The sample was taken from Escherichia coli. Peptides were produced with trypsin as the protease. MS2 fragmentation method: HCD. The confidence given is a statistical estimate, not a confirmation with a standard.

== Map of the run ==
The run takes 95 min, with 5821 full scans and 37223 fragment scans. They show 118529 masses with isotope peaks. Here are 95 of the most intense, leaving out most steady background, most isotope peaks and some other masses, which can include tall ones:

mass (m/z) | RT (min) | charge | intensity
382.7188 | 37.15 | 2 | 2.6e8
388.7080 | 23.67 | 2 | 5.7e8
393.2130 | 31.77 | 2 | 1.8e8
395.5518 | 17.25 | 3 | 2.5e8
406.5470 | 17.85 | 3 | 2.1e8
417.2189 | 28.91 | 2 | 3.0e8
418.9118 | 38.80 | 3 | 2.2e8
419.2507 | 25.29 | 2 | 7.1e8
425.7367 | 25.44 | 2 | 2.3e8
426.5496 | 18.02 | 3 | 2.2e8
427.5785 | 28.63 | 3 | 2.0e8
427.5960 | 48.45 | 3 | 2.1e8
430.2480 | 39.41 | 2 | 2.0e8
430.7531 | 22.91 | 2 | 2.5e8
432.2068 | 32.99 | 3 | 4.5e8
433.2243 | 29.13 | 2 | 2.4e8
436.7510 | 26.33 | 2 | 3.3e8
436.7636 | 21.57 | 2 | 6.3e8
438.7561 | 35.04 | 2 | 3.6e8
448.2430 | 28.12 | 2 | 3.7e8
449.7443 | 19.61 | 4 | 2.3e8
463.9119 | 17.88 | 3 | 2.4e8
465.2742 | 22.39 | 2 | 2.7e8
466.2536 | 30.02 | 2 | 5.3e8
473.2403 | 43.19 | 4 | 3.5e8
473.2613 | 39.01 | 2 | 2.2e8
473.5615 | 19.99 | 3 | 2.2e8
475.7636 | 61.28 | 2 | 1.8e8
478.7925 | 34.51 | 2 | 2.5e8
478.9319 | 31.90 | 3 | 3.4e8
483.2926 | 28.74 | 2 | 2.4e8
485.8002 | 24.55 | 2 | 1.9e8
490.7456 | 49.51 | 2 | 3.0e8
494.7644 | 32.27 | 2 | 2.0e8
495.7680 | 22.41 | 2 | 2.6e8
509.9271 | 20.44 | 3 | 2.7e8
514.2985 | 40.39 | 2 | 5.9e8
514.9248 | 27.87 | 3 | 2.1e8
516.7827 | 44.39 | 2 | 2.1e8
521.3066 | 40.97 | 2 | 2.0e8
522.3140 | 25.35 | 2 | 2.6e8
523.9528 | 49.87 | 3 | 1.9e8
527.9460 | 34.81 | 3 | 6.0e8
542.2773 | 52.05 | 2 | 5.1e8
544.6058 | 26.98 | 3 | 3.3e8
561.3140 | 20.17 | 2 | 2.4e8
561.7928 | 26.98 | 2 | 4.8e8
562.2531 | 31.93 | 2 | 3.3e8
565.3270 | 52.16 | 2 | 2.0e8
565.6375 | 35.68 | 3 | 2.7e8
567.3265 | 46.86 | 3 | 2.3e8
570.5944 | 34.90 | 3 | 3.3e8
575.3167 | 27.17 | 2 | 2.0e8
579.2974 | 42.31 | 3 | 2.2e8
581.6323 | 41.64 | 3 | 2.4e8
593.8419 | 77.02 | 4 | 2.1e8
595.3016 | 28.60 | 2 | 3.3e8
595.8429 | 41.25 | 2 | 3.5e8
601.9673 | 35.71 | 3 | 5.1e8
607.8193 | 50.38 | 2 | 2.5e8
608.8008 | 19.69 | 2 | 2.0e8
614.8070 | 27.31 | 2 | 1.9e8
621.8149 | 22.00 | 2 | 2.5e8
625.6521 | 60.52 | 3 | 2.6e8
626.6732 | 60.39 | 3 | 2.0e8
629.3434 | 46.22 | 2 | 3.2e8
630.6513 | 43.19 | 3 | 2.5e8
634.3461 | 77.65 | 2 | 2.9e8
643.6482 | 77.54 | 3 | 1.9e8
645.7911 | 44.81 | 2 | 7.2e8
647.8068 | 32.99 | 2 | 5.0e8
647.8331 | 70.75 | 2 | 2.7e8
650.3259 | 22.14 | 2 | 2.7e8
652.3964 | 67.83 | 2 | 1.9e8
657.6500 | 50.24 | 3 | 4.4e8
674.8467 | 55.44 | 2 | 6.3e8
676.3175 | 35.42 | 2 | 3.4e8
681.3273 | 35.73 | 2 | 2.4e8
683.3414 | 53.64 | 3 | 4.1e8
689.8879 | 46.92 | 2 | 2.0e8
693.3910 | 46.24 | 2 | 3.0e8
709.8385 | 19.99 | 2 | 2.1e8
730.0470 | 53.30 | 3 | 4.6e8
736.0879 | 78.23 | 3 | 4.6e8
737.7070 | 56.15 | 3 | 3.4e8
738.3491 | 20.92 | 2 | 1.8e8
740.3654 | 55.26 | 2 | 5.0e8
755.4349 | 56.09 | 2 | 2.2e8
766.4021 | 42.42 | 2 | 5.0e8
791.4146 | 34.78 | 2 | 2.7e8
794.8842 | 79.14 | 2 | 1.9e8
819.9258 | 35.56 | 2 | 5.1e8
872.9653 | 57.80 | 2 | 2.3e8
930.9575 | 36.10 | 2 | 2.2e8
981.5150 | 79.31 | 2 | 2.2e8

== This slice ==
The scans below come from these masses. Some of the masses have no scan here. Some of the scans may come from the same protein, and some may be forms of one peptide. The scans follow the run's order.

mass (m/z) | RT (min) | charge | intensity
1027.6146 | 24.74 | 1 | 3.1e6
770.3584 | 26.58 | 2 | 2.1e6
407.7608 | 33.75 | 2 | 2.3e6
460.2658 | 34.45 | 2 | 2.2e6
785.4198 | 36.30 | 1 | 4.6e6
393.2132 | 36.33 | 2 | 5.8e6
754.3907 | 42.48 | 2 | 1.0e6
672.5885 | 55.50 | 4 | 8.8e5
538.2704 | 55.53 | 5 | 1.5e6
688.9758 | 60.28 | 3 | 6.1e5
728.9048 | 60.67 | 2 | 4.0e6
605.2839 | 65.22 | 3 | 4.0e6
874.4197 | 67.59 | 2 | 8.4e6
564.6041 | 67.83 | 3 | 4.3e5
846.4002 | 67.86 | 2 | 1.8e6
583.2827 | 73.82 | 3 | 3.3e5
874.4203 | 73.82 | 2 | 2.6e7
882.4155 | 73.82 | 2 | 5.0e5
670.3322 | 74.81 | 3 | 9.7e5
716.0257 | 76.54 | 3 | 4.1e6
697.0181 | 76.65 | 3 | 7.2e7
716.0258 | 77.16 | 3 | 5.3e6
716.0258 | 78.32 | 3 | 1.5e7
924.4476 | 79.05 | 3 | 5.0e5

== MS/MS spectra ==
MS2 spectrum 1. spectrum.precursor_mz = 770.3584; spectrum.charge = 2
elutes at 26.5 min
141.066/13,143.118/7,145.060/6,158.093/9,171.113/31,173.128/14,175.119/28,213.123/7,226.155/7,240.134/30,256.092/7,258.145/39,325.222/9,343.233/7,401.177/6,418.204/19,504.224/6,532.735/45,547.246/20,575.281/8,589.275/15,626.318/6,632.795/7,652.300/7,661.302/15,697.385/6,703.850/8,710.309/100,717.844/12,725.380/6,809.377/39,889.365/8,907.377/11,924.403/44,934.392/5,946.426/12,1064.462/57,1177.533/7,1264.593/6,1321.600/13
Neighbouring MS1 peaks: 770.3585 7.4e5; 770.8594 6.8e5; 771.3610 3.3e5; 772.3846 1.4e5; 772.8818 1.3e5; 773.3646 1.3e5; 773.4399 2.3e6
Peptide call: IGSLGM[+57.0215]DVYENER 0.35; or something unlisted 0.65
Source protein: D-lactate dehydrogenase (ldhA, P52643), if the peptide is right
Peak assignments: 143.118 a2, 145.060 GS internal, 158.093 y1-NH3, 171.113 b2, 175.119 y1, 240.134 b3-H2O, 258.145 b3, 401.177 y3-NH3, 418.204 y3, 547.246 y4, 710.309 y5, 809.377 y6, 907.377 y7-NH3, 924.403 y7

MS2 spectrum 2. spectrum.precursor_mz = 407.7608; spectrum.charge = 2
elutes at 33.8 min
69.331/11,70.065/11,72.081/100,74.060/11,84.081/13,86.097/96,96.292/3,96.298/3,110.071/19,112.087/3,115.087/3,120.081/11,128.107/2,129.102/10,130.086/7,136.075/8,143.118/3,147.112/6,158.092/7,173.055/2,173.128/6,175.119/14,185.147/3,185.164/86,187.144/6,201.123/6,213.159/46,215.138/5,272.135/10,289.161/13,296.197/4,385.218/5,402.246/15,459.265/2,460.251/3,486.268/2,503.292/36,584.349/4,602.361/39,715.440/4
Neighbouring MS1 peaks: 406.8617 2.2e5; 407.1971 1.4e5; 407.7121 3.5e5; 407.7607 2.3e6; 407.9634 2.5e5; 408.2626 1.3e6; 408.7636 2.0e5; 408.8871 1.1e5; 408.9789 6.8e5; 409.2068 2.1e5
Peptide call: VLVTLGGR 0.99
Source protein: Ferrichrome outer membrane transporter/phage receptor (fhuA, P06971)
Peak assignments: 72.081 V immonium, 74.060 T immonium, 86.097 L/I immonium, 112.087 R-NH3 immonium, 158.092 y1-NH3, 173.128 VT-CO internal, 175.119 y1, 185.164 a2, 187.144 TL-CO internal, 201.123 VT internal, 213.159 b2, 215.138 TL internal, 272.135 y3-NH3, 289.161 y3, 385.218 y4-NH3, 402.246 y4, 486.268 y5-NH3, 503.292 y5, 584.349 y6-H2O, 602.361 y6, 715.440 y7

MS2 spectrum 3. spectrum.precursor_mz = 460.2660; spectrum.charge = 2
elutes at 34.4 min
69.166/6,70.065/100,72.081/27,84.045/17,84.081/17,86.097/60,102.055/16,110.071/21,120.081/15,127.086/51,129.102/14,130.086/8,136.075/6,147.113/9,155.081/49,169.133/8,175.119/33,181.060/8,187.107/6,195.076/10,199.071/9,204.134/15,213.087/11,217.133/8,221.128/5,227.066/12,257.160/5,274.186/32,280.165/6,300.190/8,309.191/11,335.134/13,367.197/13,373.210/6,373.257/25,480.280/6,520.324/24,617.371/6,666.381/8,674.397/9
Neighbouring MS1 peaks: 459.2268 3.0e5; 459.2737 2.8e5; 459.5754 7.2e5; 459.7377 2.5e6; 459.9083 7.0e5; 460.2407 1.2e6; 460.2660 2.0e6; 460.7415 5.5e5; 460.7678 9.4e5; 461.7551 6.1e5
Peptide call: GPVSVLYGK 0.99
Source protein: Ferrichrome outer membrane transporter/phage receptor (fhuA, P06971)
Peak assignments: 70.065 P immonium, 72.081 V immonium, 84.081 K-NH3 immonium, 86.097 L/I immonium, 127.086 a2, 129.102 y1-H2O, 130.086 y1-NH3, 136.075 Y immonium, 147.113 y1, 155.081 b2, 187.107 y2-NH3, 204.134 y2, 300.190 SVL internal, 367.197 y3, 480.280 y4, 666.381 y6

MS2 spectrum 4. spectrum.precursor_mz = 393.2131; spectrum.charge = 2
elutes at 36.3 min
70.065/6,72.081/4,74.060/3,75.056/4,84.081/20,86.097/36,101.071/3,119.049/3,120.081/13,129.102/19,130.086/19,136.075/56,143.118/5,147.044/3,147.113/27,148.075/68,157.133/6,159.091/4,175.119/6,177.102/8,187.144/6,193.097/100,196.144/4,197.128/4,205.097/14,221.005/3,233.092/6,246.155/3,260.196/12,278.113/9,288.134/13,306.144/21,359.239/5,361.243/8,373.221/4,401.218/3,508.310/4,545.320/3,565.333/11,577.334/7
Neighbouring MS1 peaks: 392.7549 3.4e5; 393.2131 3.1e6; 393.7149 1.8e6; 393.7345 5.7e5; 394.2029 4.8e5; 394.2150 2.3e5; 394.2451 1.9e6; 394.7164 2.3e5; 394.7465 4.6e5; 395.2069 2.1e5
Peptide call: FGYGTIK 0.98
Source protein: Uncharacterized protein (Z3947, A0A9Q6ZAT5)
Peak assignments: 74.060 T immonium, 84.081 K-NH3 immonium, 86.097 L/I immonium, 120.081 F immonium, 129.102 y1-H2O, 130.086 y1-NH3, 136.075 Y immonium, 147.113 y1, 177.102 a2, 205.097 b2, 260.196 y2, 278.113 GYG internal, 361.243 y3

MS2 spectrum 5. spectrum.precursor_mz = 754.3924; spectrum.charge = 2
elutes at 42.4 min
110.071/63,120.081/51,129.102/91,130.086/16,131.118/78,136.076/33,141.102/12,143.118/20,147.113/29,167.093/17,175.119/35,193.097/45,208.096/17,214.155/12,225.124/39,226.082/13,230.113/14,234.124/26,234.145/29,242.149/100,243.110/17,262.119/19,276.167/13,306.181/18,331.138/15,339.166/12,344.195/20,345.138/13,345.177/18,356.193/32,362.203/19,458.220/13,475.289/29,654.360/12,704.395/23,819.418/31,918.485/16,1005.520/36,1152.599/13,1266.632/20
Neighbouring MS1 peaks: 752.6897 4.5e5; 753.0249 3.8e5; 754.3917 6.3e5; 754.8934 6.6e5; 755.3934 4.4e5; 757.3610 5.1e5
Peptide call: LQNFSVDTQLQSK 0.99
Source protein: Ferrichrome outer membrane transporter/phage receptor (fhuA, P06971)
Peak assignments: 120.081 F immonium, 129.102 y1-H2O, 130.086 y1-NH3, 147.113 y1, 214.155 a2, 225.124 b2-NH3, 230.113 TQ internal, 234.124 NF-CO internal, 234.145 y2, 242.149 b2, 243.110 QN internal, 262.119 NF internal, 339.166 b3-NH3, 344.195 y3-H2O, 345.138 DTQ internal, 345.177 y3-NH3, 356.193 b3, 362.203 y3, 475.289 y4, 704.395 y6, 819.418 y7, 918.485 y8, 1005.520 y9, 1152.599 y10, 1266.632 y11

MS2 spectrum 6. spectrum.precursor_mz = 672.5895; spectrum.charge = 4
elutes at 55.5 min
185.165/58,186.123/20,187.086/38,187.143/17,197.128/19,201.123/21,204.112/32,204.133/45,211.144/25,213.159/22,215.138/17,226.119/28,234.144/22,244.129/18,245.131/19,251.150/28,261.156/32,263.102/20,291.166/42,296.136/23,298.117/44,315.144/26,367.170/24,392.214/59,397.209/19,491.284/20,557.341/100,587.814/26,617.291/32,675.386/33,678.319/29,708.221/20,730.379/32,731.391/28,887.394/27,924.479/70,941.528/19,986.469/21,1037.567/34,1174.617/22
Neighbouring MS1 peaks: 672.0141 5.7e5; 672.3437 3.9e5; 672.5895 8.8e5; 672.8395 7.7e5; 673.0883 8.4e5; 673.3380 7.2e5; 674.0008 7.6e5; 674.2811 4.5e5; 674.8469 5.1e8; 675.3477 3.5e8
Peptide call: WQFDDDKLNTLHHLGAGTFVTSGK 0.90
Source protein: Uncharacterized protein YddH (yddH, P76121)
Peak assignments: 186.123 y2-H2O, 204.133 y2, 291.166 y3, 298.117 b2-NH3, 315.144 b2, 392.214 y4, 491.284 y5, 587.814 y12^2, 924.479 y10, 1037.567 y11, 1174.617 y12

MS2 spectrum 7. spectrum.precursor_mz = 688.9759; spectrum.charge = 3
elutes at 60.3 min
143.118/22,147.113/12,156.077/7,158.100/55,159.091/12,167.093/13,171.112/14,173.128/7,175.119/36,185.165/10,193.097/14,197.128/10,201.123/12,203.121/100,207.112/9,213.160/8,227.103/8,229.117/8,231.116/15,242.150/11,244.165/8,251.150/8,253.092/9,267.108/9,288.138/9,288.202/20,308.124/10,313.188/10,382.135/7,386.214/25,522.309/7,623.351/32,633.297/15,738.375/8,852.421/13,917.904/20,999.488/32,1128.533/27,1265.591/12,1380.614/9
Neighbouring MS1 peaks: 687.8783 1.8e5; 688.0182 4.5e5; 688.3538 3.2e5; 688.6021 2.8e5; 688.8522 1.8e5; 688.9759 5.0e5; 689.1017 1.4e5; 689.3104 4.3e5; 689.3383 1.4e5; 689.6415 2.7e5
Peptide call: MVGYSFDHEFNDTFTVR 0.99
Source protein: Ferrichrome outer membrane transporter/phage receptor (fhuA, P06971)
Peak assignments: 173.128 TV-CO internal, 175.119 y1, 201.123 TV internal, 203.121 a2, 231.116 b2, 253.092 DH internal, 267.108 HE internal, 288.138 b3, 308.124 GYS internal, 382.135 DHE internal, 522.309 y4, 623.351 y5, 633.297 y10^2, 738.375 y6, 852.421 y7, 917.904 y15^2, 999.488 y8, 1128.533 y9, 1265.591 y10, 1380.614 y11

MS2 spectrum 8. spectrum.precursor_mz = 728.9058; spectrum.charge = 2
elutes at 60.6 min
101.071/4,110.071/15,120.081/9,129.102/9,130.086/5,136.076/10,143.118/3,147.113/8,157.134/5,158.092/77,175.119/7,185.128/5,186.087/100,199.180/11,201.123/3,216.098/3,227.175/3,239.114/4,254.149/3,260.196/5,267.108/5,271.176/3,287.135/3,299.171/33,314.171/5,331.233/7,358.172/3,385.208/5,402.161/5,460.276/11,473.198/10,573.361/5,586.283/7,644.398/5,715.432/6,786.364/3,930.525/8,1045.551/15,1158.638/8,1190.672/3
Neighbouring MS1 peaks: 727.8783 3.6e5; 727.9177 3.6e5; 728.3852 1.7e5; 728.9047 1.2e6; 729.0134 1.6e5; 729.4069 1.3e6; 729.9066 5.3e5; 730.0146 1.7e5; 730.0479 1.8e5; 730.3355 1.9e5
Peptide call: [+57.0215]-GALIDSQAAIEALK 0.70; or something unlisted 0.30
Source protein: D-lactate dehydrogenase (ldhA, P52643), if the peptide is right
Peak assignments: 101.071 Q immonium, 129.102 y1-H2O, 130.086 y1-NH3, 147.113 y1, 157.134 AL-CO internal, 158.092 a2, 185.128 AL internal, 186.087 b2, 199.180 LI-CO internal, 216.098 SQ internal, 227.175 LI internal, 260.196 y2, 271.176 a3, 287.135 SQA internal, 299.171 b3, 314.171 AIE internal, 331.233 y3, 358.172 SQAA internal, 385.208 AAIE internal, 402.161 DSQA internal, 460.276 y4, 573.361 y5, 644.398 y6, 715.432 y7, 930.525 y9, 1045.551 y10, 1158.638 y11

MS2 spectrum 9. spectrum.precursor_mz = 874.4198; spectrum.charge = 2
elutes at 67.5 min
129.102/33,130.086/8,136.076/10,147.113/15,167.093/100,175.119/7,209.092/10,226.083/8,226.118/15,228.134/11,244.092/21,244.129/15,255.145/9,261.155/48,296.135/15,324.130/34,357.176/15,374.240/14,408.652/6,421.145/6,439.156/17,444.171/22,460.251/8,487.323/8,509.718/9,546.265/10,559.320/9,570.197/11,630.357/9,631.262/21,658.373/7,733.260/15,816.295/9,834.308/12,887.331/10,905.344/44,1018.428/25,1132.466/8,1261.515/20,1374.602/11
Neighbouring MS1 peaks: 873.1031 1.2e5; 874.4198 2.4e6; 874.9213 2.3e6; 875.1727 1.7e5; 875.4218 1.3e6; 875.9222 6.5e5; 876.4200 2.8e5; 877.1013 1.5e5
Peptide call: H[+57.0215]EDMYTAINELINK 0.45; or [+57.0215]-HEDMYTAINELINK 0.15; or HE[+57.0215]DMYTAINELINK 0.10; or something unlisted 0.30
The doubt is over which residue is modified.
Source protein: Ribosome-associated factor Y (yfiA, P0AD51), if the peptide is right
Peak assignments (best match): 129.102 y1-H2O, 130.086 y1-NH3, 136.076 Y immonium, 147.113 y1, 167.093 a1, 226.083 NE-H2O internal, 228.134 IN internal, 244.092 NE internal, 244.129 y2-NH3, 261.155 y2, 296.135 a2, 324.130 b2, 357.176 INE internal, 374.240 y3, 421.145 b3-H2O, 439.156 b3, 444.171 b7-H2O^2, 487.323 y4, 509.718 b8^2, 570.197 b4, 631.262 b10^2, 733.260 b5, 816.295 b6-H2O, 834.308 b6, 887.331 b7-H2O, 905.344 b7, 1018.428 b8, 1132.466 b9, 1261.515 b10, 1374.602 b11

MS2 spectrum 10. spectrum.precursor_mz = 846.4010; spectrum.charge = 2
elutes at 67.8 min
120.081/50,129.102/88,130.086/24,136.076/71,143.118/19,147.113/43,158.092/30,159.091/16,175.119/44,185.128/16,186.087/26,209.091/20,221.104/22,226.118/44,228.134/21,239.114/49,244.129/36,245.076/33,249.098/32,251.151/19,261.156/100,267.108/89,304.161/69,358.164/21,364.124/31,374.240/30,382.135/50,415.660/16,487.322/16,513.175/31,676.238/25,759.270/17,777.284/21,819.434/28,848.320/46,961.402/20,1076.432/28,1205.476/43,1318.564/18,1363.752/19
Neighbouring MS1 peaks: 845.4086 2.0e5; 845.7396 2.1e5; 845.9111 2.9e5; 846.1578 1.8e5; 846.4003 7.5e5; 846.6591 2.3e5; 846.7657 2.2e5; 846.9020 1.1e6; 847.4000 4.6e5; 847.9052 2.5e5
Peptide call: HEDMYTAIN[+0.9840]ELINK 0.98
Source protein: Ribosome-associated factor Y (yfiA, P0AD51)
Peak assignments: 129.102 y1-H2O, 130.086 y1-NH3, 136.076 Y immonium, 147.113 y1, 185.128 AI internal, 228.134 IN internal, 239.114 a2, 244.129 y2-NH3, 245.076 ED internal, 249.098 b2-H2O, 261.156 y2, 267.108 b2, 364.124 b3-H2O, 374.240 y3, 382.135 b3, 415.660 b7-H2O^2, 487.322 y4, 513.175 b4, 676.238 b5, 759.270 b6-H2O, 777.284 b6, 848.320 b7, 961.402 b8, 1076.432 b9, 1205.476 b10, 1318.564 b11

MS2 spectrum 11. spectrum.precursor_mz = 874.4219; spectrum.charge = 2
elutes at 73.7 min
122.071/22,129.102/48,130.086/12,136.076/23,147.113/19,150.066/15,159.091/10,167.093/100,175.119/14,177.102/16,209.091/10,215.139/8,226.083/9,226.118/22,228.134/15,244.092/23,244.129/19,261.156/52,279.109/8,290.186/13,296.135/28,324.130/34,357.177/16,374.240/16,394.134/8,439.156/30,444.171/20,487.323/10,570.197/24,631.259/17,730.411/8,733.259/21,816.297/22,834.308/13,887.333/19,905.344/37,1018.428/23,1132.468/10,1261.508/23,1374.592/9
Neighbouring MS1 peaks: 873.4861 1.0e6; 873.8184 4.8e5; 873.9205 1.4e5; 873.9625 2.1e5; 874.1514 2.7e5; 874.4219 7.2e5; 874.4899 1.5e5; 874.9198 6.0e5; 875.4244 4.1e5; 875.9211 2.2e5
Peptide call: [+57.0215]-HEDMYTAINELINK 0.35; or H[+57.0215]EDMYTAINELINK 0.30; or HE[+57.0215]DMYTAINELINK 0.05; or something unlisted 0.30
The doubt is over which residue is modified.
Source protein: Ribosome-associated factor Y (yfiA, P0AD51), if the peptide is right
Peak assignments (best match): 129.102 y1-H2O, 130.086 y1-NH3, 136.076 Y immonium, 147.113 y1, 167.093 a1, 226.083 NE-H2O internal, 228.134 IN internal, 244.092 NE internal, 244.129 y2-NH3, 261.156 y2, 296.135 a2, 324.130 b2, 357.177 INE internal, 374.240 y3, 439.156 b3, 444.171 b7-H2O^2, 487.323 y4, 570.197 b4, 631.259 b10^2, 730.411 y6, 733.259 b5, 816.297 b6-H2O, 834.308 b6, 887.333 b7-H2O, 905.344 b7, 1018.428 b8, 1132.468 b9, 1261.508 b10, 1374.592 b11

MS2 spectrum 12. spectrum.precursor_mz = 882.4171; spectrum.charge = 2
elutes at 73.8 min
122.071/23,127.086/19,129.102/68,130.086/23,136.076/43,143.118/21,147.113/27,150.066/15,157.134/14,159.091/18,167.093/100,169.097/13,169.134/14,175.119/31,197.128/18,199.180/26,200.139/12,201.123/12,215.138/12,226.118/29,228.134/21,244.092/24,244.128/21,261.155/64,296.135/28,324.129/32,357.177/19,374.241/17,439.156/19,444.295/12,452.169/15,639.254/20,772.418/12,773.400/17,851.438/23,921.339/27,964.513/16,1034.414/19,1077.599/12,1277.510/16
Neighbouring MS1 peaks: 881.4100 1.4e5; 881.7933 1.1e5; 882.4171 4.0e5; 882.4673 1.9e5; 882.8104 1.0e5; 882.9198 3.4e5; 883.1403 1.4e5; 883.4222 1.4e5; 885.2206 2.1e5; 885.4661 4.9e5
Peptide call: [+57.0215]-HEDM[+15.9949]YTAINELINK 0.45; or H[+57.0215]EDM[+15.9949]YTAINELINK 0.20; or HE[+57.0215]DM[+15.9949]YTAINELINK 0.05; or something unlisted 0.30
The doubt is over which residue is modified.
Source protein: Ribosome-associated factor Y (yfiA, P0AD51), if the peptide is right
Peak assignments (best match): 129.102 y1-H2O, 130.086 y1-NH3, 136.076 Y immonium, 147.113 y1, 167.093 a1, 200.139 IN-CO internal, 228.134 IN internal, 244.092 NE internal, 244.128 y2-NH3, 261.155 y2, 296.135 a2, 324.129 b2, 357.177 INE internal, 374.241 y3, 439.156 b3, 452.169 b7-H2O^2, 639.254 b10^2, 921.339 b7, 1034.414 b8, 1277.510 b10

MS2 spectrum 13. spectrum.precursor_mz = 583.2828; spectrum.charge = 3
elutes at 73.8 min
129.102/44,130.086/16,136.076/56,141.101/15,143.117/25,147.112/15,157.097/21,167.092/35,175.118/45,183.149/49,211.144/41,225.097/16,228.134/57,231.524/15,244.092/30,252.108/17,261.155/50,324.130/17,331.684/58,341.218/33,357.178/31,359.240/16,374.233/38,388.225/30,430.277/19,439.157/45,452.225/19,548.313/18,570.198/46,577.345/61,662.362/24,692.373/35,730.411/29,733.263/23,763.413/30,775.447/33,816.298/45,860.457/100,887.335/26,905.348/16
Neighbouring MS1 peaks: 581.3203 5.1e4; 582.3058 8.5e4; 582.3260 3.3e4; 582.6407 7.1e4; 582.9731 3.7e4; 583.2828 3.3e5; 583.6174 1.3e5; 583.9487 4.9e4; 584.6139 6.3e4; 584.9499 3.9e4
Peptide call: [+57.0215]-HEDMYTAINELINK 0.45; or H[+57.0215]EDMYTAINELINK 0.25; or something unlisted 0.30
The doubt is over which residue is modified.
Source protein: Ribosome-associated factor Y (yfiA, P0AD51), if the peptide is right
Peak assignments (best match): 129.102 y1-H2O, 130.086 y1-NH3, 136.076 Y immonium, 147.112 y1, 167.092 a1, 261.155 y2, 324.130 b2, 341.218 LIN internal, 357.178 INE internal, 374.233 y3, 439.157 b3, 570.198 b4, 730.411 y6, 733.263 b5, 816.298 b6-H2O, 887.335 b7-H2O, 905.348 b7

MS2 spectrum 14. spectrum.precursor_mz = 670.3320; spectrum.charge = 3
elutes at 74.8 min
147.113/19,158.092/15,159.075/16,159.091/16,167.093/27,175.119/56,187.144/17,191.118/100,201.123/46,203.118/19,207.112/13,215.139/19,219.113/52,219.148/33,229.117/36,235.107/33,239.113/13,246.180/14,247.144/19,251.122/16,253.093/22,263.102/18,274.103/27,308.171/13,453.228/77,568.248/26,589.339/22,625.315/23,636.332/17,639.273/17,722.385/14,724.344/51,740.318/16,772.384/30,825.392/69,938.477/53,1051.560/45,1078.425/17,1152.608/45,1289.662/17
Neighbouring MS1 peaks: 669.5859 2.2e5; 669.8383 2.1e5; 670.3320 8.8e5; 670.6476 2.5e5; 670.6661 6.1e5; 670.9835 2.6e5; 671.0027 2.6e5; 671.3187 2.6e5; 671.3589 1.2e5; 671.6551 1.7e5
Peptide call: FATGDIDHTLLTGVDFMR 0.99
Source protein: Ferrichrome outer membrane transporter/phage receptor (fhuA, P06971)
Peak assignments: 158.092 y1-NH3, 159.075 TG internal, 175.119 y1, 187.144 TL-CO internal, 191.118 a2, 201.123 DI-CO internal, 215.139 TL internal, 219.113 b2, 229.117 DI internal, 235.107 DF-CO internal, 239.113 HT internal, 253.093 DH internal, 263.102 DF internal, 274.103 TGD internal, 453.228 y3, 636.332 y11-H2O^2, 724.344 y6, 825.392 y7, 938.477 y8, 1051.560 y9, 1152.608 y10, 1289.662 y11

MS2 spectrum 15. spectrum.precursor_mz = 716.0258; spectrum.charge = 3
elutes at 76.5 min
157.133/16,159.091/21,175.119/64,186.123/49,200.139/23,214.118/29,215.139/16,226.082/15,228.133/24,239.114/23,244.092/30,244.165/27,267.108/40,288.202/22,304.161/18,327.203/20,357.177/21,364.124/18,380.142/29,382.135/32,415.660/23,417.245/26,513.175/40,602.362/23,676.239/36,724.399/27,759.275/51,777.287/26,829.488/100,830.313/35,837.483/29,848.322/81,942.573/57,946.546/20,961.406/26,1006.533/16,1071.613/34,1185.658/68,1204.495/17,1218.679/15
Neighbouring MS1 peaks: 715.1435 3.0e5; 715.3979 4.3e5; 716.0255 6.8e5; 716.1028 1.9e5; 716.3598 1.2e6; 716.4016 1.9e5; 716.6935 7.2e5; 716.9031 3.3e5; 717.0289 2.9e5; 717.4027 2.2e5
Relative to scan 10, the neutral mass is about 454.27 Da heavier. Shared peaks include scan 10's b2, b3, b4, b5, b6, b7 and b8.
Peptide call: HEDMYTAINELINK[+57.0215]LER 0.90
Source protein: Ribosome-associated factor Y (yfiA, P0AD51)
Peak assignments: 175.119 y1, 200.139 IN-CO internal, 226.082 NE-H2O internal, 228.133 IN internal, 239.114 a2, 244.092 NE internal, 267.108 b2, 304.161 y2, 357.177 INE internal, 364.124 b3-H2O, 380.142 b6-H2O^2, 382.135 b3, 415.660 b7-H2O^2, 417.245 y3, 513.175 b4, 602.362 y4, 676.239 b5, 759.275 b6-H2O, 777.287 b6, 829.488 y6, 830.313 b7-H2O, 848.322 b7, 942.573 y7, 961.406 b8, 1071.613 y8, 1185.658 y9, 1204.495 b10

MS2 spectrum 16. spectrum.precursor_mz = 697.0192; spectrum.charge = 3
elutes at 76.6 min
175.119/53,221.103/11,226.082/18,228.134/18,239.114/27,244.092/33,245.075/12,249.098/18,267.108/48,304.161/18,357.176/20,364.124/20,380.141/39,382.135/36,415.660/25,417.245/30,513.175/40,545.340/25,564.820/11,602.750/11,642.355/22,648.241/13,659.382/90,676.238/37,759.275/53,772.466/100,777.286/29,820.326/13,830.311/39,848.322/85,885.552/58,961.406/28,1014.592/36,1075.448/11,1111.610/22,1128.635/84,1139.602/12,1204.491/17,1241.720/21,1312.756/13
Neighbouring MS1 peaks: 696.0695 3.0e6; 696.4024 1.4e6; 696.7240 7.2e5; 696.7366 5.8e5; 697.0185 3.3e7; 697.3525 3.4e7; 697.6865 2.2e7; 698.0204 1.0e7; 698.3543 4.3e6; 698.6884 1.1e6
Relative to scan 15, the neutral mass is about 57.02 Da lighter. Recurring here: scan 15's b5, b6, b7, b8, b10, y1, y2 and y3. Moved by the same mass: scan 15's y4 to 545.340, y6 to 772.466, y7 to 885.552, y8 to 1014.592, y9 to 1128.635.
Peptide call: HEDMYTAINELINKLER 0.99
Source protein: Ribosome-associated factor Y (yfiA, P0AD51)
Peak assignments: 175.119 y1, 226.082 NE-H2O internal, 228.134 IN internal, 239.114 a2, 244.092 NE internal, 245.075 ED internal, 249.098 b2-H2O, 267.108 b2, 304.161 y2, 357.176 INE internal, 364.124 b3-H2O, 380.141 b6-H2O^2, 382.135 b3, 415.660 b7-H2O^2, 417.245 y3, 513.175 b4, 545.340 y4, 564.820 y9^2, 602.750 b10^2, 642.355 y5-NH3, 648.241 a5, 659.382 y5, 676.238 b5, 759.275 b6-H2O, 772.466 y6, 777.286 b6, 820.326 a7, 830.311 b7-H2O, 848.322 b7, 885.552 y7, 961.406 b8, 1014.592 y8, 1075.448 b9, 1111.610 y9-NH3, 1128.635 y9, 1204.491 b10, 1241.720 y10, 1312.756 y11

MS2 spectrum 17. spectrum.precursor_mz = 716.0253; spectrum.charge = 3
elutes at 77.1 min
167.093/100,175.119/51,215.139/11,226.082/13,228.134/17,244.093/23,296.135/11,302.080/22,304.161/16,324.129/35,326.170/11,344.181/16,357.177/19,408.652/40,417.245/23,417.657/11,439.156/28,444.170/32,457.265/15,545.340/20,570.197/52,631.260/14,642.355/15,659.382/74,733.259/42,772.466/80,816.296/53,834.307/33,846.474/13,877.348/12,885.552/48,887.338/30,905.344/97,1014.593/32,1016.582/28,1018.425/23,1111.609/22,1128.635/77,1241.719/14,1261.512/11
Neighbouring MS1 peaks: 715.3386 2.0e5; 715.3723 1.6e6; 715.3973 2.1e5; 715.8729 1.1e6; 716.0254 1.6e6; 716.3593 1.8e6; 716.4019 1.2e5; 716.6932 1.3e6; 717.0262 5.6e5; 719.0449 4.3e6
Same precursor as scan 15. A modification may sit on another residue here, which would move the fragments between the two sites. Recurring here: that scan's y1, y2 and y3.
Peptide call: [+57.0215]-HEDMYTAINELINKLER 0.50; or H[+57.0215]EDMYTAINELINKLER 0.20; or something unlisted 0.30
The doubt is over which residue is modified.
Source protein: Ribosome-associated factor Y (yfiA, P0AD51), if the peptide is right
Peak assignments (best match): 167.093 a1, 175.119 y1, 226.082 NE-H2O internal, 228.134 IN internal, 244.093 NE internal, 296.135 a2, 304.161 y2, 324.129 b2, 357.177 INE internal, 408.652 b6-H2O^2, 417.245 y3, 417.657 b6^2, 439.156 b3, 444.170 b7-H2O^2, 545.340 y4, 570.197 b4, 631.260 b10^2, 642.355 y5-NH3, 659.382 y5, 733.259 b5, 772.466 y6, 816.296 b6-H2O, 834.307 b6, 877.348 a7, 885.552 y7, 887.338 b7-H2O, 905.344 b7, 1014.593 y8, 1018.425 b8, 1111.609 y9-NH3, 1128.635 y9, 1241.719 y10, 1261.512 b10

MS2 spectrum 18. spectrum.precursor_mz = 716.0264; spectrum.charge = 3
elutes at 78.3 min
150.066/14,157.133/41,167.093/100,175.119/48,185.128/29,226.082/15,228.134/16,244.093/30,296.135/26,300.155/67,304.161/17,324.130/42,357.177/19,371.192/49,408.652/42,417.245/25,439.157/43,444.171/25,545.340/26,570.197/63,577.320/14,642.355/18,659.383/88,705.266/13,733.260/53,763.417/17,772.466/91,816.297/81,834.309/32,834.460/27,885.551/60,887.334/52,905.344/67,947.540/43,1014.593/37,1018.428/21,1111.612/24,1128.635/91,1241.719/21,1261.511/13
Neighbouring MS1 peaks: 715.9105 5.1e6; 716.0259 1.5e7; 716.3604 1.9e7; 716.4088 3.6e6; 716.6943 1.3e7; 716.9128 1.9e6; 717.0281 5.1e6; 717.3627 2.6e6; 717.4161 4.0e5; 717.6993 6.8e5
Same precursor as scan 15, but 2 min later. A modification may sit on another residue here, which would move the fragments between the two sites. Recurring here: scan 15's y1, y2 and y3.
Peptide call: [+57.0215]-HEDMYTAINELINKLER 0.50; or H[+57.0215]EDMYTAINELINKLER 0.20; or something unlisted 0.30
The doubt is over which residue is modified.
Source protein: Ribosome-associated factor Y (yfiA, P0AD51), if the peptide is right
Peak assignments (best match): 157.133 AI-CO internal, 167.093 a1, 175.119 y1, 185.128 AI internal, 226.082 NE-H2O internal, 228.134 IN internal, 244.093 NE internal, 296.135 a2, 304.161 y2, 324.130 b2, 357.177 INE internal, 408.652 b6-H2O^2, 417.245 y3, 439.157 b3, 444.171 b7-H2O^2, 545.340 y4, 570.197 b4, 642.355 y5-NH3, 659.383 y5, 705.266 a5, 733.260 b5, 772.466 y6, 816.297 b6-H2O, 834.309 b6, 885.551 y7, 887.334 b7-H2O, 905.344 b7, 1014.593 y8, 1018.428 b8, 1111.612 y9-NH3, 1128.635 y9, 1241.719 y10, 1261.511 b10

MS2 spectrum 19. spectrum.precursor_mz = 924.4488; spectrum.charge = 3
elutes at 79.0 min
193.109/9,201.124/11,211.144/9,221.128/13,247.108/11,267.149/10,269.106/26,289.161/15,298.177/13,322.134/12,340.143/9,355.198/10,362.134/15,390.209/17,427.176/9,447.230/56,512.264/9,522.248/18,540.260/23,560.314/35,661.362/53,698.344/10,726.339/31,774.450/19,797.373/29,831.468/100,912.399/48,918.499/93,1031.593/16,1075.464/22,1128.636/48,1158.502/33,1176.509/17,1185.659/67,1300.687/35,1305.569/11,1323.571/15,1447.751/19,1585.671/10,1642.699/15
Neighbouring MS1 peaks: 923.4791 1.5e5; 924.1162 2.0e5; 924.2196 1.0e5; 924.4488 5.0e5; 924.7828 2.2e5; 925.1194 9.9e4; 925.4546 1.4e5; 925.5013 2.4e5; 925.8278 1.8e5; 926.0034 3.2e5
Peptide call: HMASLWADYTFFDGPLSGLTLGTGGR with an M+1 precursor 0.99
Source protein: Ferrichrome outer membrane transporter/phage receptor (fhuA, P06971)
Peak assignments: 201.124 SL internal, 211.144 PL internal, 269.106 b2, 289.161 y3, 298.177 PLS internal, 322.134 b3-H2O, 340.143 b3, 355.198 GPLS internal, 390.209 y4, 427.176 b4, 447.230 y5, 512.264 a5, 522.248 b5-H2O, 540.260 b5, 560.314 y6, 661.362 y7, 698.344 a6, 726.339 b6, 774.450 y8, 797.373 b7, 831.468 y9, 912.399 b8, 918.499 y10, 1075.464 b9, 1128.636 y12, 1158.502 b10-H2O, 1176.509 b10, 1185.659 y13, 1300.687 y14, 1305.569 b11-H2O, 1323.571 b11, 1447.751 y15, 1585.671 b13, 1642.699 b14

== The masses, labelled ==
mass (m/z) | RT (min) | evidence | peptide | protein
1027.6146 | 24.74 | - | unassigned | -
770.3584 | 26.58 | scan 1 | IGSLGM[+57.0215]DVYENER (only a guess) | ldhA, if the peptide is right
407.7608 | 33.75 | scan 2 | VLVTLGGR | fhuA
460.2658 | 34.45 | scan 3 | GPVSVLYGK | fhuA
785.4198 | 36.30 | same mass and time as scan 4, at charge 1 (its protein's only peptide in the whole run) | FGYGTIK | Uncharacterized protein (A0A9Q6ZAT5) (rests on one peptide)
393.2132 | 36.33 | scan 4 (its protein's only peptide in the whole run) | FGYGTIK | Uncharacterized protein (A0A9Q6ZAT5) (rests on one peptide)
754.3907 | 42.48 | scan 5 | LQNFSVDTQLQSK | fhuA
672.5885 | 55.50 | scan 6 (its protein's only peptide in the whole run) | WQFDDDKLNTLHHLGAGTFVTSGK | yddH (rests on one peptide)
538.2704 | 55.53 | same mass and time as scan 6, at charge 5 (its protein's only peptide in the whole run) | WQFDDDKLNTLHHLGAGTFVTSGK | yddH (rests on one peptide)
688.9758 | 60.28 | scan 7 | MVGYSFDHEFNDTFTVR | fhuA
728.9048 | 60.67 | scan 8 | [+57.0215]-GALIDSQAAIEALK (uncertain) | ldhA, if the peptide is right
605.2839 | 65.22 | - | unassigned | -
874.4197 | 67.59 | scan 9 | H[+57.0215]EDMYTAINELINK (only a guess) | yfiA, if the peptide is right
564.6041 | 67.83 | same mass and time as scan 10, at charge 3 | HEDMYTAIN[+0.9840]ELINK | yfiA
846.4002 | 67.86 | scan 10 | HEDMYTAIN[+0.9840]ELINK | yfiA
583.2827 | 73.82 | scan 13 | [+57.0215]-HEDMYTAINELINK (only a guess) | yfiA, if the peptide is right
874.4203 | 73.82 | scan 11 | [+57.0215]-HEDMYTAINELINK (only a guess) | yfiA, if the peptide is right
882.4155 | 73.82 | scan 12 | [+57.0215]-HEDM[+15.9949]YTAINELINK (only a guess) | yfiA, if the peptide is right
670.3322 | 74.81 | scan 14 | FATGDIDHTLLTGVDFMR | fhuA
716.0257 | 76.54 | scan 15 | HEDMYTAINELINK[+57.0215]LER | yfiA
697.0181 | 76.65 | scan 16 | HEDMYTAINELINKLER | yfiA
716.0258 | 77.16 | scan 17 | [+57.0215]-HEDMYTAINELINKLER (uncertain) | yfiA, if the peptide is right
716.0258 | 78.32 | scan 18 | [+57.0215]-HEDMYTAINELINKLER (uncertain) | yfiA, if the peptide is right
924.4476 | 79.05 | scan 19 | HMASLWADYTFFDGPLSGLTLGTGGR with an M+1 precursor | fhuA

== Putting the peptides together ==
- Scans 2, 3, 5, 7, 14 and 19: 6 peptides of Ferrichrome outer membrane transporter/phage receptor (fhuA, P06971). These scans cover residues 167-175, 314-330, 385-415, 478-485 and 645-670 of its 747 residues.
- Scans 10, 15 and 16: 2 peptides of Ribosome-associated factor Y (yfiA, P0AD51). These scans cover residues 67-83 of its 113 residues. Scans 9, 11, 12, 13, 17 and 18 may belong here too.